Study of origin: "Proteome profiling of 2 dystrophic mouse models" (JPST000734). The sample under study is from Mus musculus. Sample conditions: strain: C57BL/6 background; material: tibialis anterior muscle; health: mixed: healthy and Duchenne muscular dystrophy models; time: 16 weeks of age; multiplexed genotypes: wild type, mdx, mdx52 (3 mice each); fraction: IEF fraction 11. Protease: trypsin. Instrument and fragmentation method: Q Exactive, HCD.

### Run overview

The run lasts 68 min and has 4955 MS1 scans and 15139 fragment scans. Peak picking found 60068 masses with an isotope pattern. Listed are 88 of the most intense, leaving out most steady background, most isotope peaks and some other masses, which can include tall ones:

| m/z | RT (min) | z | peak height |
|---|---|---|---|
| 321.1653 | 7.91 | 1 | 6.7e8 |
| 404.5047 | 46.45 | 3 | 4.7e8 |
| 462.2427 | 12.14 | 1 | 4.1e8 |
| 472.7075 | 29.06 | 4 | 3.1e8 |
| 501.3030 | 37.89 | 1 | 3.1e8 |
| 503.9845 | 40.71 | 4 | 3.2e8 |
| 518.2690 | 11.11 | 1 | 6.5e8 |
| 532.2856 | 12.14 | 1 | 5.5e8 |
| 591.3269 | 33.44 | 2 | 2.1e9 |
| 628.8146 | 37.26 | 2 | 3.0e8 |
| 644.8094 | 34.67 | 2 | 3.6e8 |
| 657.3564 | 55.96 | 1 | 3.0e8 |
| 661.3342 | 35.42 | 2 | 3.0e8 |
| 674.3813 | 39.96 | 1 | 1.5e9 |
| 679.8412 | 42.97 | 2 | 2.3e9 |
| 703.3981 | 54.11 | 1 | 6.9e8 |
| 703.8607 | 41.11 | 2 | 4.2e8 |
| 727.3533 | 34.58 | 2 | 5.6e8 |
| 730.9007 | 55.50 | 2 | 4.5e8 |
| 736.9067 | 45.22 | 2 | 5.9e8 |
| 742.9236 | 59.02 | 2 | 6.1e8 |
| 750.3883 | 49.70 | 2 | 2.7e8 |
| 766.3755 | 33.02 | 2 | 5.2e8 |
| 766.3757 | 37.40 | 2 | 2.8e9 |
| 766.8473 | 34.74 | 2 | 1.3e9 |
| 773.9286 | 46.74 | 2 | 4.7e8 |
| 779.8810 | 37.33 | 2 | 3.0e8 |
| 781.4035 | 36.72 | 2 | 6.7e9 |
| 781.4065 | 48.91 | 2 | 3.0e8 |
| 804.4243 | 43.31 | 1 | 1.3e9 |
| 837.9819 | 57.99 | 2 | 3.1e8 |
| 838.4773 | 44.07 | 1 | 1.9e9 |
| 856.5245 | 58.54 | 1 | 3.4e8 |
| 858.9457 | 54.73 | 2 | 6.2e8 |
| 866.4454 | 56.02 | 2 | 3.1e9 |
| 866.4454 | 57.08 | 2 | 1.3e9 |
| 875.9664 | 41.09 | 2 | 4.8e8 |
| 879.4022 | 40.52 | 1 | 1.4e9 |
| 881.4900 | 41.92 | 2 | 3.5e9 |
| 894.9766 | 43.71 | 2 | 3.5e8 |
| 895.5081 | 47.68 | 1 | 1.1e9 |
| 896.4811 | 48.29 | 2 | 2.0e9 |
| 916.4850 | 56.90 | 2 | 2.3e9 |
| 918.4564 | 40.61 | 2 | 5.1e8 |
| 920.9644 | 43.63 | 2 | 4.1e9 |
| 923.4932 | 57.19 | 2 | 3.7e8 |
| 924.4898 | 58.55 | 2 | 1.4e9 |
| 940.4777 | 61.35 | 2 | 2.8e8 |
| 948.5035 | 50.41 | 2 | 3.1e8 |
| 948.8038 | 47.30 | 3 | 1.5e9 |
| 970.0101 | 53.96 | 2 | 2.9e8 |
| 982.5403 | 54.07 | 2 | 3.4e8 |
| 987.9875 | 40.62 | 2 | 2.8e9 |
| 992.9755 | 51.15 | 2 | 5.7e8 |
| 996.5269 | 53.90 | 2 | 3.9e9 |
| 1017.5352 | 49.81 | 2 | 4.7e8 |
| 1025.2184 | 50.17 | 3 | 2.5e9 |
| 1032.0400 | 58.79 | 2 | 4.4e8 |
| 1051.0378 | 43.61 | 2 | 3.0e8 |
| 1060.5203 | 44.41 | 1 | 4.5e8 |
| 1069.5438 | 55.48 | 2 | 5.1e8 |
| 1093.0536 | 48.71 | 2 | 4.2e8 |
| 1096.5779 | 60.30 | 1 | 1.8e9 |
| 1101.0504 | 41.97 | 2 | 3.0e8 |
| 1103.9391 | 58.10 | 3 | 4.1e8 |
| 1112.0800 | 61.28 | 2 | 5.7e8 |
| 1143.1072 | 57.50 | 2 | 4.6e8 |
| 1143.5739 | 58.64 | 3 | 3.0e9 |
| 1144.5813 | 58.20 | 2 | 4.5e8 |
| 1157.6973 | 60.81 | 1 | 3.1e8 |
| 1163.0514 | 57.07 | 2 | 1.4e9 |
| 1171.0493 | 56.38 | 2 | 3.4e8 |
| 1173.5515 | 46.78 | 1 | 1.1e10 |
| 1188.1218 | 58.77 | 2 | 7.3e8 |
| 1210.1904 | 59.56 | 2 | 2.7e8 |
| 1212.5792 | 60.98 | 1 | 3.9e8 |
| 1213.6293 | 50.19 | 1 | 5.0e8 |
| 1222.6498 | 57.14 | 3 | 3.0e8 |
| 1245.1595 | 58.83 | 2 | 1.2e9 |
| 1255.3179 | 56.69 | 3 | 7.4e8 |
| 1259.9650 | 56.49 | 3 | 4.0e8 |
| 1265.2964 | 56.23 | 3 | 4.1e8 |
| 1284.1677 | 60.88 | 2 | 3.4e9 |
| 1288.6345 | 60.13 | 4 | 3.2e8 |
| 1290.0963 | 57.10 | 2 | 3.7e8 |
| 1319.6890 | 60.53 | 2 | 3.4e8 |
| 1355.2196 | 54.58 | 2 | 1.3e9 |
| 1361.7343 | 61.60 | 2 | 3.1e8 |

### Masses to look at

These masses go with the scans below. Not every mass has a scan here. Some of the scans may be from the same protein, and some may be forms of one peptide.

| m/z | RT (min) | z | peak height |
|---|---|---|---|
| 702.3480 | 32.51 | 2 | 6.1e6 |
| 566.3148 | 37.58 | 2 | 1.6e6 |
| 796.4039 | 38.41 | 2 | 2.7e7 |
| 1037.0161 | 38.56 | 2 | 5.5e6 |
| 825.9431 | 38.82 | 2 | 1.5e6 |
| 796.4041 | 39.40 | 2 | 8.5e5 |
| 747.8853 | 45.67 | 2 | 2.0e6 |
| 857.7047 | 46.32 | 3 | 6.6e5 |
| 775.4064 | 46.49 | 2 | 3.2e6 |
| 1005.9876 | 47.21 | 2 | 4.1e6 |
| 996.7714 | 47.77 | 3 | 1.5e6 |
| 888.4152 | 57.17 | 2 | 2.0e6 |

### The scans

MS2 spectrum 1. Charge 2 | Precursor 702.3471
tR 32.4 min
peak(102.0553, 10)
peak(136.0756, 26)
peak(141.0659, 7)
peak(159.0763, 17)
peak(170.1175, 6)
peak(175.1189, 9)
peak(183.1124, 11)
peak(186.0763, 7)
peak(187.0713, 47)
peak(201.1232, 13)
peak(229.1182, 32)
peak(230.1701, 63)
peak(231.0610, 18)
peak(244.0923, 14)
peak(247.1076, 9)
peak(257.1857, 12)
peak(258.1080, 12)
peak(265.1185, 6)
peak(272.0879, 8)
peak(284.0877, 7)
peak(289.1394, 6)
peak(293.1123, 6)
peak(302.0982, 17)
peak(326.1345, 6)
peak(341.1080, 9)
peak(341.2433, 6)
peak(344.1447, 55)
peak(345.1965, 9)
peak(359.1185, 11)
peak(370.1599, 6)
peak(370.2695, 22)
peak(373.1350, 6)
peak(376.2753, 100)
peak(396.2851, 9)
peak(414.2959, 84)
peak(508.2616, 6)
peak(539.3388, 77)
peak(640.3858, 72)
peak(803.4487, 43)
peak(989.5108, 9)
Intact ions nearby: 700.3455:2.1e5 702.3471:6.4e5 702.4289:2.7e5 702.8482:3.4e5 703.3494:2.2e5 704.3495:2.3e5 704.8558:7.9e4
Hits:
1) LDDAGEYTYK(tmt) (confidence 0.99)
Protein: Titin (Ttn, A2ASS6)
Ion assignments: 376.2753 (y1), 539.3388 (y2), 640.3858 (y3), 803.4487 (y4), 989.5108 (y6), 229.1182 (b2), 344.1447 (b3), 326.1345 (b3-H2O), 201.1232 (a2), 159.0763 (int(DA-CO)), 187.0713 (int(DA)), 231.0610 (int(DD)), 244.0923 (int(DAG)), 247.1076 (int(YT-H2O)), 258.1080 (int(AGE)), 265.1185 (int(YT)), 293.1123 (int(EY)), 302.0982 (int(DDA)), 359.1185 (int(DDAG)), 373.1350 (int(DAGE)), 102.0553 (imm. E), 136.0756 (imm. Y), 230.1701 (tag ion)

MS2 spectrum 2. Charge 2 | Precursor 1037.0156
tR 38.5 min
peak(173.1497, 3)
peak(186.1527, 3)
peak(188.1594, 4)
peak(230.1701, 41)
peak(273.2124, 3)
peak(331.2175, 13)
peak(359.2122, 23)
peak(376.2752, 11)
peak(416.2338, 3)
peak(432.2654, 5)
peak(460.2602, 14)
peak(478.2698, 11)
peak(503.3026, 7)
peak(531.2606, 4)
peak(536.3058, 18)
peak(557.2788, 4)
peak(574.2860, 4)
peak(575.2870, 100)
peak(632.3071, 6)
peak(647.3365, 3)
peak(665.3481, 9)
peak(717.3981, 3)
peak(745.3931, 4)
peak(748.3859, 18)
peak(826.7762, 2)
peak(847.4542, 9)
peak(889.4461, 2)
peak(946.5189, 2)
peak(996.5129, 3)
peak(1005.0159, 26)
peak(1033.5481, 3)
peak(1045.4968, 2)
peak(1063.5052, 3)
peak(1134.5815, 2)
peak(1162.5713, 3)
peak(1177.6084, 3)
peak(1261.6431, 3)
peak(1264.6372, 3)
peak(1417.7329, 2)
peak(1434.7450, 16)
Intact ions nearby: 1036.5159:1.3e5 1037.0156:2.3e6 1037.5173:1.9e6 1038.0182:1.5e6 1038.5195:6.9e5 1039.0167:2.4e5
Hits:
1) (tmt)-ETN(deam)GLSGSSVVM(ox)EC(cam)K(tmt) (confidence 0.99)
Protein: Titin (Ttn, A2ASS6)
Ion assignments: 376.2752 (y1), 536.3058 (y2), 665.3481 (y3), 359.2122 (b1), 460.2602 (b2), 575.2870 (b3), 632.3071 (b4), 745.3931 (b5), 889.4461 (b7), 1063.5052 (b9), 1162.5713 (b10), 1261.6431 (b11), 647.3365 (y3-H2O), 748.3859 (y4-CH4SO), 847.4542 (y5-CH4SO), 946.5189 (y6-CH4SO), 1033.5481 (y7-CH4SO), 1177.6084 (y9-CH4SO), 1264.6372 (y10-CH4SO), 1434.7450 (y12-CH4SO), 557.2788 (b3-H2O), 1045.4968 (b9-H2O), 331.2175 (a1), 432.2654 (a2), 717.3981 (a5), 1134.5815 (a10), 1005.0159 (prec-CH4SO^2+), 230.1701 (tag ion)

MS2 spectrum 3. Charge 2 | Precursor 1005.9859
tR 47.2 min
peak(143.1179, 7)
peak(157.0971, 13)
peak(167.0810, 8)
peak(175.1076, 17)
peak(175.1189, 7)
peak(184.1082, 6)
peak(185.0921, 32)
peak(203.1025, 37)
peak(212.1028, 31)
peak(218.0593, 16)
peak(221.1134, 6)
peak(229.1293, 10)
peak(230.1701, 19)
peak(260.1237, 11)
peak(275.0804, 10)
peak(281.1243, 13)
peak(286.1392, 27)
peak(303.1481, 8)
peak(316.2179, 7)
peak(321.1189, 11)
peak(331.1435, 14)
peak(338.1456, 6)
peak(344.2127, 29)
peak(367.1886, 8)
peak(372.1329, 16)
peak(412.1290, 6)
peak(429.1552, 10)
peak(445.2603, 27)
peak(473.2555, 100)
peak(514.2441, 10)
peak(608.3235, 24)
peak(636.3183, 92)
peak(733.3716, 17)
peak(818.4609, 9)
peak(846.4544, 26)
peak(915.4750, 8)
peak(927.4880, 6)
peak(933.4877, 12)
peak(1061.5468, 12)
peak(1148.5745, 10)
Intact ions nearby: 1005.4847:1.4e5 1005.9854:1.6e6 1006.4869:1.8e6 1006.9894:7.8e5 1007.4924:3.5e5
Hits:
1) (tmt)-NEYPLSQSPNC(cam)GITTT (confidence 0.99)
Protein: Titin (Ttn, A2ASS6)
Ion assignments: 221.1134 (y2), 344.2127 (b1), 473.2555 (b2), 636.3183 (b3), 733.3716 (b4), 846.4544 (b5), 933.4877 (b6), 1061.5468 (b7), 1148.5745 (b8), 203.1025 (y2-H2O), 915.4750 (b6-H2O), 316.2179 (a1), 445.2603 (a2), 608.3235 (a3), 818.4609 (a5), 157.0971 (int(SP-CO)), 167.0810 (int(SP-H2O)), 184.1082 (int(PN-CO)), 185.0921 (int(SP)), 212.1028 (int(PN)), 218.0593 (int(C(cam)G)), 275.0804 (int(NC(cam))), 331.1435 (int(C(cam)GI)), 372.1329 (int(PNC(cam))), 429.1552 (int(PNC(cam)G)), 230.1701 (tag ion)

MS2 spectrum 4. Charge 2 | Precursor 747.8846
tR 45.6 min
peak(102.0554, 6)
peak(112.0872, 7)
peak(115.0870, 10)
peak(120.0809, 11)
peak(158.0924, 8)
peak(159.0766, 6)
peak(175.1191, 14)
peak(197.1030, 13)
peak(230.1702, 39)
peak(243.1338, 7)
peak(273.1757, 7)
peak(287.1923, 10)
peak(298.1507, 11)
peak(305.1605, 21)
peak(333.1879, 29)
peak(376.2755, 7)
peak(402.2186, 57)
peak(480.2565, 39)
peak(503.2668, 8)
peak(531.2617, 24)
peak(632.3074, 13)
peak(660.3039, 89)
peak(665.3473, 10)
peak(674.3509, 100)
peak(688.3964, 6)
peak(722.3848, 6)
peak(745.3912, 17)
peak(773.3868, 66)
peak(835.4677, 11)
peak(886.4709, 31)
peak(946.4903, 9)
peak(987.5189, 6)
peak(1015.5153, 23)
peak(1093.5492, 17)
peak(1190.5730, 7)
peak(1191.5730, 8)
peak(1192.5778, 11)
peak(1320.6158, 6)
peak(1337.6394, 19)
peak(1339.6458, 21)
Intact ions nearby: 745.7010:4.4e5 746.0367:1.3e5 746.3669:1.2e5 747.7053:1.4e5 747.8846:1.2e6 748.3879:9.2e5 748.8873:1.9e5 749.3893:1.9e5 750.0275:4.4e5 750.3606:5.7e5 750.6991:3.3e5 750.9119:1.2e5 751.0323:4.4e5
Hits:
1) (tmt)-GDEEIIETGRF (confidence 0.99)
Protein: Titin (Ttn, A2ASS6)
Ion assignments: 480.2565 (y4), 722.3848 (y6), 835.4677 (y7), 1093.5492 (y9), 287.1923 (b1), 402.2186 (b2), 531.2617 (b3), 660.3039 (b4), 773.3868 (b5), 886.4709 (b6), 1015.5153 (b7), 665.3473 (b10^2+), 305.1605 (y2-NH3), 1190.5730 (y10-H2O), 503.2668 (a3), 632.3074 (a4), 745.3912 (a5), 987.5189 (a7), 159.0766 (int(TG)), 243.1338 (int(EI)), 102.0554 (imm. E), 112.0872 (imm. R-NH3), 120.0809 (imm. F), 230.1702 (tag ion), 1191.5730 (y10-H2O iso1), 1192.5778 (y10-H2O iso2)

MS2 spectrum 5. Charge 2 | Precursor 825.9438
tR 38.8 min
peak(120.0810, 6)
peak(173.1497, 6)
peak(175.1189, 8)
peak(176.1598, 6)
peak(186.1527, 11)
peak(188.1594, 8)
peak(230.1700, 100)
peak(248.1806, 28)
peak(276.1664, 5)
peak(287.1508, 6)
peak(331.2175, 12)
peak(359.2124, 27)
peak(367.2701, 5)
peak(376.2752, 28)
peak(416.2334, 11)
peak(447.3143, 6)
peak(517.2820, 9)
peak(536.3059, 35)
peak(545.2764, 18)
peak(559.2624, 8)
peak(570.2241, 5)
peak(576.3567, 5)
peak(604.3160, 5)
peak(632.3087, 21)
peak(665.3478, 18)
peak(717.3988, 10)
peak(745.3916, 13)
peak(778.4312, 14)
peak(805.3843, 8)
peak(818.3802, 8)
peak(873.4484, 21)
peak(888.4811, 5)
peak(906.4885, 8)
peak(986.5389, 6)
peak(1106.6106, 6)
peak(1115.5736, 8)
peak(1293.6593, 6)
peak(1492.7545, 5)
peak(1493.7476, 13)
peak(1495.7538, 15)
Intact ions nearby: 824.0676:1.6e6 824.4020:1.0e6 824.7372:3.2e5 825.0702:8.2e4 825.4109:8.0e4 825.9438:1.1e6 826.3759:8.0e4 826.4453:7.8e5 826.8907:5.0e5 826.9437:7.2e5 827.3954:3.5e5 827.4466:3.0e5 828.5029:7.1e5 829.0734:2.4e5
Hits:
1) (tmt)-Q(deam)GESIQLEC(cam)K(tmt) (confidence 0.99)
Protein: Titin (Ttn, A2ASS6)
Ion assignments: 376.2752 (y1), 536.3059 (y2), 665.3478 (y3), 778.4312 (y4), 906.4885 (y5), 1106.6106 (y7), 359.2124 (b1), 416.2334 (b2), 545.2764 (b3), 632.3087 (b4), 745.3916 (b5), 873.4484 (b6), 986.5389 (b7), 1115.5736 (b8), 888.4811 (y5-H2O), 331.2175 (a1), 517.2820 (a3), 604.3160 (a4), 717.3988 (a5), 230.1700 (tag ion)

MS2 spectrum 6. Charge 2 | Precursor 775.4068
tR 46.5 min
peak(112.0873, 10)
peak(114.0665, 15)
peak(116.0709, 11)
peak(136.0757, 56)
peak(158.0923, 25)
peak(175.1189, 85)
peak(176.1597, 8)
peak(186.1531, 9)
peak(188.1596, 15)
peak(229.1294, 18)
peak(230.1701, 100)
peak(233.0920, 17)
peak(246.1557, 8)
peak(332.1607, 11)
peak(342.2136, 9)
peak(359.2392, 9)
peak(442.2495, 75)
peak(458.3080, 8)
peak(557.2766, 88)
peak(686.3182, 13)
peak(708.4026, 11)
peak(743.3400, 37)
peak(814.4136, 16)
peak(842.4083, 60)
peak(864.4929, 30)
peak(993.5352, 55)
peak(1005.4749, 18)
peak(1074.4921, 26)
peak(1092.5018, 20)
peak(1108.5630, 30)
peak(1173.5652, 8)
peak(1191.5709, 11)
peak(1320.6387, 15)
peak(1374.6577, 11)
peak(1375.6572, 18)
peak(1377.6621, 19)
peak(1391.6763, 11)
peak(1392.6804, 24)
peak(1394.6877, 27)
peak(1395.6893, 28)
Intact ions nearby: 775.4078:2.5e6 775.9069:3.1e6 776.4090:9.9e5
Hits:
1) (tmt)-PDDEGVYSVIAR (confidence 0.99)
Protein: Titin (Ttn, A2ASS6)
Ion assignments: 175.1189 (y1), 246.1557 (y2), 359.2392 (y3), 458.3080 (y4), 708.4026 (y6), 864.4929 (y8), 993.5352 (y9), 1108.5630 (y10), 442.2495 (b2), 557.2766 (b3), 686.3182 (b4), 743.3400 (b5), 842.4083 (b6), 1005.4749 (b7), 1092.5018 (b8), 1191.5709 (b9), 158.0923 (y1-NH3), 229.1294 (y2-NH3), 342.2136 (y3-NH3), 1074.4921 (b8-H2O), 1173.5652 (b9-H2O), 814.4136 (a6), 112.0873 (imm. R-NH3), 136.0757 (imm. Y), 230.1701 (tag ion)

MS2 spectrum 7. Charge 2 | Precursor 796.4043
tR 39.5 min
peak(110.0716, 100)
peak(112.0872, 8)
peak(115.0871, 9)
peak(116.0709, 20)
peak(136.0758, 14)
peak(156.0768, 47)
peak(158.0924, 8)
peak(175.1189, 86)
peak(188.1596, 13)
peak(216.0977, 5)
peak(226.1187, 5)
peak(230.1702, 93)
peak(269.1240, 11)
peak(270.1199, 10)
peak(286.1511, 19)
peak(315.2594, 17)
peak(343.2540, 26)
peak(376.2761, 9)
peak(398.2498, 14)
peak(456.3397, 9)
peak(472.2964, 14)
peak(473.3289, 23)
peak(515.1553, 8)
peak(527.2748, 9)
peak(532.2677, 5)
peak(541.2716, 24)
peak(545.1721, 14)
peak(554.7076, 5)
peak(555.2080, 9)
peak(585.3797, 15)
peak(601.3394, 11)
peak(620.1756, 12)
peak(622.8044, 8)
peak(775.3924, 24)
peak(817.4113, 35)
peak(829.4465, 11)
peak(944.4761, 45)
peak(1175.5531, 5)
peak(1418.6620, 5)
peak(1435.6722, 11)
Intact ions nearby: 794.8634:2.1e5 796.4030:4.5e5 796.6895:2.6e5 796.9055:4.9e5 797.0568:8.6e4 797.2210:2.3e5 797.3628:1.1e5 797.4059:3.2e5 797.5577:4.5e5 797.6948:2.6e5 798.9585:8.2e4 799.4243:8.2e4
Hits:
1) (tmt)-LEETDE(me)SQLER (confidence 0.80)
Protein: Titin (Ttn, A2ASS6), if the peptide is right
Ion assignments: 175.1189 (y1), 775.3924 (y6), 343.2540 (b1), 472.2964 (b2), 601.3394 (b3), 817.4113 (b5), 1175.5531 (b8), 158.0924 (y1-NH3), 286.1511 (y2-H2O), 315.2594 (a1), 112.0872 (imm. R-NH3), 230.1702 (tag ion)

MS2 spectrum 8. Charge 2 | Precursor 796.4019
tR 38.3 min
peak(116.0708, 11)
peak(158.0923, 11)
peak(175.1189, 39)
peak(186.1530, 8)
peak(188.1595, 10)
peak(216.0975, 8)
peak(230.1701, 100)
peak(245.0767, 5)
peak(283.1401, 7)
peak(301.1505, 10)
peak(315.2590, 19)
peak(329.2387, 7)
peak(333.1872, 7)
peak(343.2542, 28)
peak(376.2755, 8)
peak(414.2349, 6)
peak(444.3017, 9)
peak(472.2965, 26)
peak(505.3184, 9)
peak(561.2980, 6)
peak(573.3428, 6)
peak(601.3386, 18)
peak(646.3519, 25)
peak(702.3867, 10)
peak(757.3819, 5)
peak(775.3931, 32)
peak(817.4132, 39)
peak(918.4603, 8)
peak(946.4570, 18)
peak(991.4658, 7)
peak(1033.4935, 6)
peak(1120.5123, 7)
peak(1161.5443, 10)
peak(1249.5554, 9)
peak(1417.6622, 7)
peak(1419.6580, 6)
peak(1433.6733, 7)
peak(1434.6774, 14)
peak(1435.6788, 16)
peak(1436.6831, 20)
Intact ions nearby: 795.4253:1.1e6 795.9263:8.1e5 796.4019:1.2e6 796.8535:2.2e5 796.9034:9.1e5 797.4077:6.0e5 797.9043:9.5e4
Hits:
1) (tmt)-LEETDESQLE(me)R (confidence 0.90)
Protein: Titin (Ttn, A2ASS6)
Ion assignments: 175.1189 (y1), 646.3519 (y5), 775.3931 (y6), 991.4658 (y8), 1120.5123 (y9), 1249.5554 (y10), 343.2542 (b1), 472.2965 (b2), 601.3386 (b3), 702.3867 (b4), 817.4132 (b5), 946.4570 (b6), 1033.4935 (b7), 1161.5443 (b8), 158.0923 (y1-NH3), 301.1505 (y2-NH3), 414.2349 (y3-NH3), 757.3819 (y6-H2O), 315.2590 (a1), 444.3017 (a2), 573.3428 (a3), 918.4603 (a6), 216.0975 (int(SQ)), 245.0767 (int(DE)), 230.1701 (tag ion)

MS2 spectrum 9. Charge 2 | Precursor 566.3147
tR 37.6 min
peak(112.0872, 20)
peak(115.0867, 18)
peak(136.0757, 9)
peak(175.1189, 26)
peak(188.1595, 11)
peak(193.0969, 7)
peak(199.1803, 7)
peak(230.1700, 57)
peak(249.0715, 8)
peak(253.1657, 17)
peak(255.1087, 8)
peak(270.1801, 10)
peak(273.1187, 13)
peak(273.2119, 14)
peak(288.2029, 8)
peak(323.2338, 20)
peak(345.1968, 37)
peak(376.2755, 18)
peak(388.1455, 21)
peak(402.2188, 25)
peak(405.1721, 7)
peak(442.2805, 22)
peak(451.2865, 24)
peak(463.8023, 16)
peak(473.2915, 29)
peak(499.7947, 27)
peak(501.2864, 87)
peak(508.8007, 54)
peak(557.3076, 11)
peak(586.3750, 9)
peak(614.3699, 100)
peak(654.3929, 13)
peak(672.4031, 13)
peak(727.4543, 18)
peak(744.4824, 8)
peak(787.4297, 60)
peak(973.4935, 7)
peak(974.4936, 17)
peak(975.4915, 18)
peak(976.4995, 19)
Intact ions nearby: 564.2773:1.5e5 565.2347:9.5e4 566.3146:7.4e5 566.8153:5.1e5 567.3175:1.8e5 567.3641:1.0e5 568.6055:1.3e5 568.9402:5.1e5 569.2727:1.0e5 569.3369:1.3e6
Hits:
1) (tmt)-DGVLLRDD (confidence 0.99)
Protein: Titin (Ttn, A2ASS6)
Ion assignments: 249.0715 (y2), 405.1721 (y3), 787.4297 (y7), 345.1968 (b1), 402.2188 (b2), 501.2864 (b3), 614.3699 (b4), 727.4543 (b5), 442.2805 (b6^2+), 499.7947 (b7^2+), 388.1455 (y3-NH3), 473.2915 (a3), 586.3750 (a4), 557.3076 (prec-H2O^2+), 270.1801 (int(GVL)), 112.0872 (imm. R-NH3), 230.1700 (tag ion)

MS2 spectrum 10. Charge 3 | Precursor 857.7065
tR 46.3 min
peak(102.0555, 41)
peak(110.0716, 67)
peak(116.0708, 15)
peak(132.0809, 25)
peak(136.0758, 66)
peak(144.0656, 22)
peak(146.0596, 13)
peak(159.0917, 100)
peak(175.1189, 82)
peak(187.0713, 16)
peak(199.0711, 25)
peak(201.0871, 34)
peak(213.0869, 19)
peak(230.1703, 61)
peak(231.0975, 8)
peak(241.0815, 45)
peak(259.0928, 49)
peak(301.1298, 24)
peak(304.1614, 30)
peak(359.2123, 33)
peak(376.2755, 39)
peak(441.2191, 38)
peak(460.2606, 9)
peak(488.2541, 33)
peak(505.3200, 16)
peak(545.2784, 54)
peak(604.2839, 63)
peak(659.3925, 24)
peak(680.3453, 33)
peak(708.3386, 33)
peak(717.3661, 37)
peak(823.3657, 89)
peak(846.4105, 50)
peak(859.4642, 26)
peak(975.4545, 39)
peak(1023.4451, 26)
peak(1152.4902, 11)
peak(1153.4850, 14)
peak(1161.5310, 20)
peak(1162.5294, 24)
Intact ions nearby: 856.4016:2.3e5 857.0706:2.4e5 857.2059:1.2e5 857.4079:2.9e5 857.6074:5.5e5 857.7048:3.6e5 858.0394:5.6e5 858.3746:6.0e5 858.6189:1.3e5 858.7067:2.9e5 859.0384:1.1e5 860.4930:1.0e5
Hits:
1) (tmt)-EEGYDE(me)GEEEWEEIYHER (confidence 0.80)
2) (tmt)-EEGYDEGE(me)EEWEEIYHER (confidence 0.05)
Protein: Titin (Ttn, A2ASS6)
Ion assignments for the first candidate: 175.1189 (y1), 304.1614 (y2), 441.2191 (y3), 604.2839 (y4), 717.3661 (y5), 846.4105 (y6), 975.4545 (y7), 1161.5310 (y8), 359.2123 (b1), 488.2541 (b2), 545.2784 (b3), 708.3386 (b4), 823.3657 (b5), 1023.4451 (b7), 1152.4902 (b8), 460.2606 (a2), 680.3453 (a4), 187.0713 (int(EG)), 201.0871 (int(E(me)G)), 231.0975 (int(DE(me)-CO)), 241.0815 (int(DE(me)-H2O)), 259.0928 (int(DE(me))), 301.1298 (int(YH)), 102.0555 (imm. E), 110.0716 (imm. H), 136.0758 (imm. Y), 159.0917 (imm. W), 230.1703 (tag ion), 1153.4850 (b8 iso1), 1162.5294 (y8 iso1)

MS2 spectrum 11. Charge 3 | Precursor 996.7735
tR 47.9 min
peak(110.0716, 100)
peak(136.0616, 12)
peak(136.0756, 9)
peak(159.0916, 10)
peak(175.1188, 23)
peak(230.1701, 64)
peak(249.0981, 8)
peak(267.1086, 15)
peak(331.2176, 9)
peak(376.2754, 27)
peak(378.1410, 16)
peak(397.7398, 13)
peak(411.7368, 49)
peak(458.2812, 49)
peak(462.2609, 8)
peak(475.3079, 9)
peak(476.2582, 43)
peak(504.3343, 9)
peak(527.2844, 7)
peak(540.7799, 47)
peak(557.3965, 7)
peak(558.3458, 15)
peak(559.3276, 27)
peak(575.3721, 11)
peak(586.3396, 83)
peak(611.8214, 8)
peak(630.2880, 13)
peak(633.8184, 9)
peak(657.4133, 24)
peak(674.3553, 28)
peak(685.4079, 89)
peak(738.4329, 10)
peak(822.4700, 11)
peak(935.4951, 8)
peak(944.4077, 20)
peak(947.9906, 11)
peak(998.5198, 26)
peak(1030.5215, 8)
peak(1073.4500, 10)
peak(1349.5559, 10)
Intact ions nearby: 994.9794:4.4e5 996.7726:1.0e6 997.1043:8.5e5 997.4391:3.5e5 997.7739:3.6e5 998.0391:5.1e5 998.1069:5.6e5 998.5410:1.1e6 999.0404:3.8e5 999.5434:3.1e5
Hits:
1) (tmt)-K(succ)QVHEEWEEDFEEGQEYYER (confidence 0.90)
Protein: Titin (Ttn, A2ASS6)
Ion assignments: 175.1188 (y1), 630.2880 (y4), 944.4077 (y7), 1073.4500 (y8), 1349.5559 (y10), 458.2812 (b1), 586.3396 (b2), 685.4079 (b3), 822.4700 (b4), 411.7368 (b4^2+), 476.2582 (b5^2+), 540.7799 (b6^2+), 633.8184 (b7^2+), 558.3458 (a2), 657.4133 (a3), 249.0981 (int(HE-H2O)), 267.1086 (int(HE)), 110.0716 (imm. H), 136.0756 (imm. Y), 159.0916 (imm. W), 230.1701 (tag ion)

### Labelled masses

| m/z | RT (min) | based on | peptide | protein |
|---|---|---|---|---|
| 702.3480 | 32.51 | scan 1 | LDDAGEYTYK(tmt) | Ttn |
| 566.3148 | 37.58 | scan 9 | (tmt)-DGVLLRDD | Ttn |
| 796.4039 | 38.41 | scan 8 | (tmt)-LEETDESQLE(me)R | Ttn |
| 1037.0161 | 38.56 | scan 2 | (tmt)-ETN(deam)GLSGSSVVM(ox)EC(cam)K(tmt) | Ttn |
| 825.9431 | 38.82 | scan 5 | (tmt)-Q(deam)GESIQLEC(cam)K(tmt) | Ttn |
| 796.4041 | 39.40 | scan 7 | (tmt)-LEETDE(me)SQLER (uncertain) | Ttn, if the peptide is right |
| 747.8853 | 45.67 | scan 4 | (tmt)-GDEEIIETGRF | Ttn |
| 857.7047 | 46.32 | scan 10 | (tmt)-EEGYDE(me)GEEEWEEIYHER (site uncertain) | Ttn |
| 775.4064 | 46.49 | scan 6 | (tmt)-PDDEGVYSVIAR | Ttn |
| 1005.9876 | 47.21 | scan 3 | (tmt)-NEYPLSQSPNC(cam)GITTT | Ttn |
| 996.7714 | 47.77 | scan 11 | (tmt)-K(succ)QVHEEWEEDFEEGQEYYER | Ttn |
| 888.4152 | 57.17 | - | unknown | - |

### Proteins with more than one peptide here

- Scans 1, 2, 3, 4, 5, 6, 8, 9, 10 and 11: 10 peptides of Titin (Ttn, A2ASS6). These scans cover residues 1449-1459, 2689-2698, 7099-7106, 7266-7275, 7851-7866, 8578-8592, 9785-9796, 9997-10034 and 14287-14297 of its 35213 residues. Scan 7 may belong here too.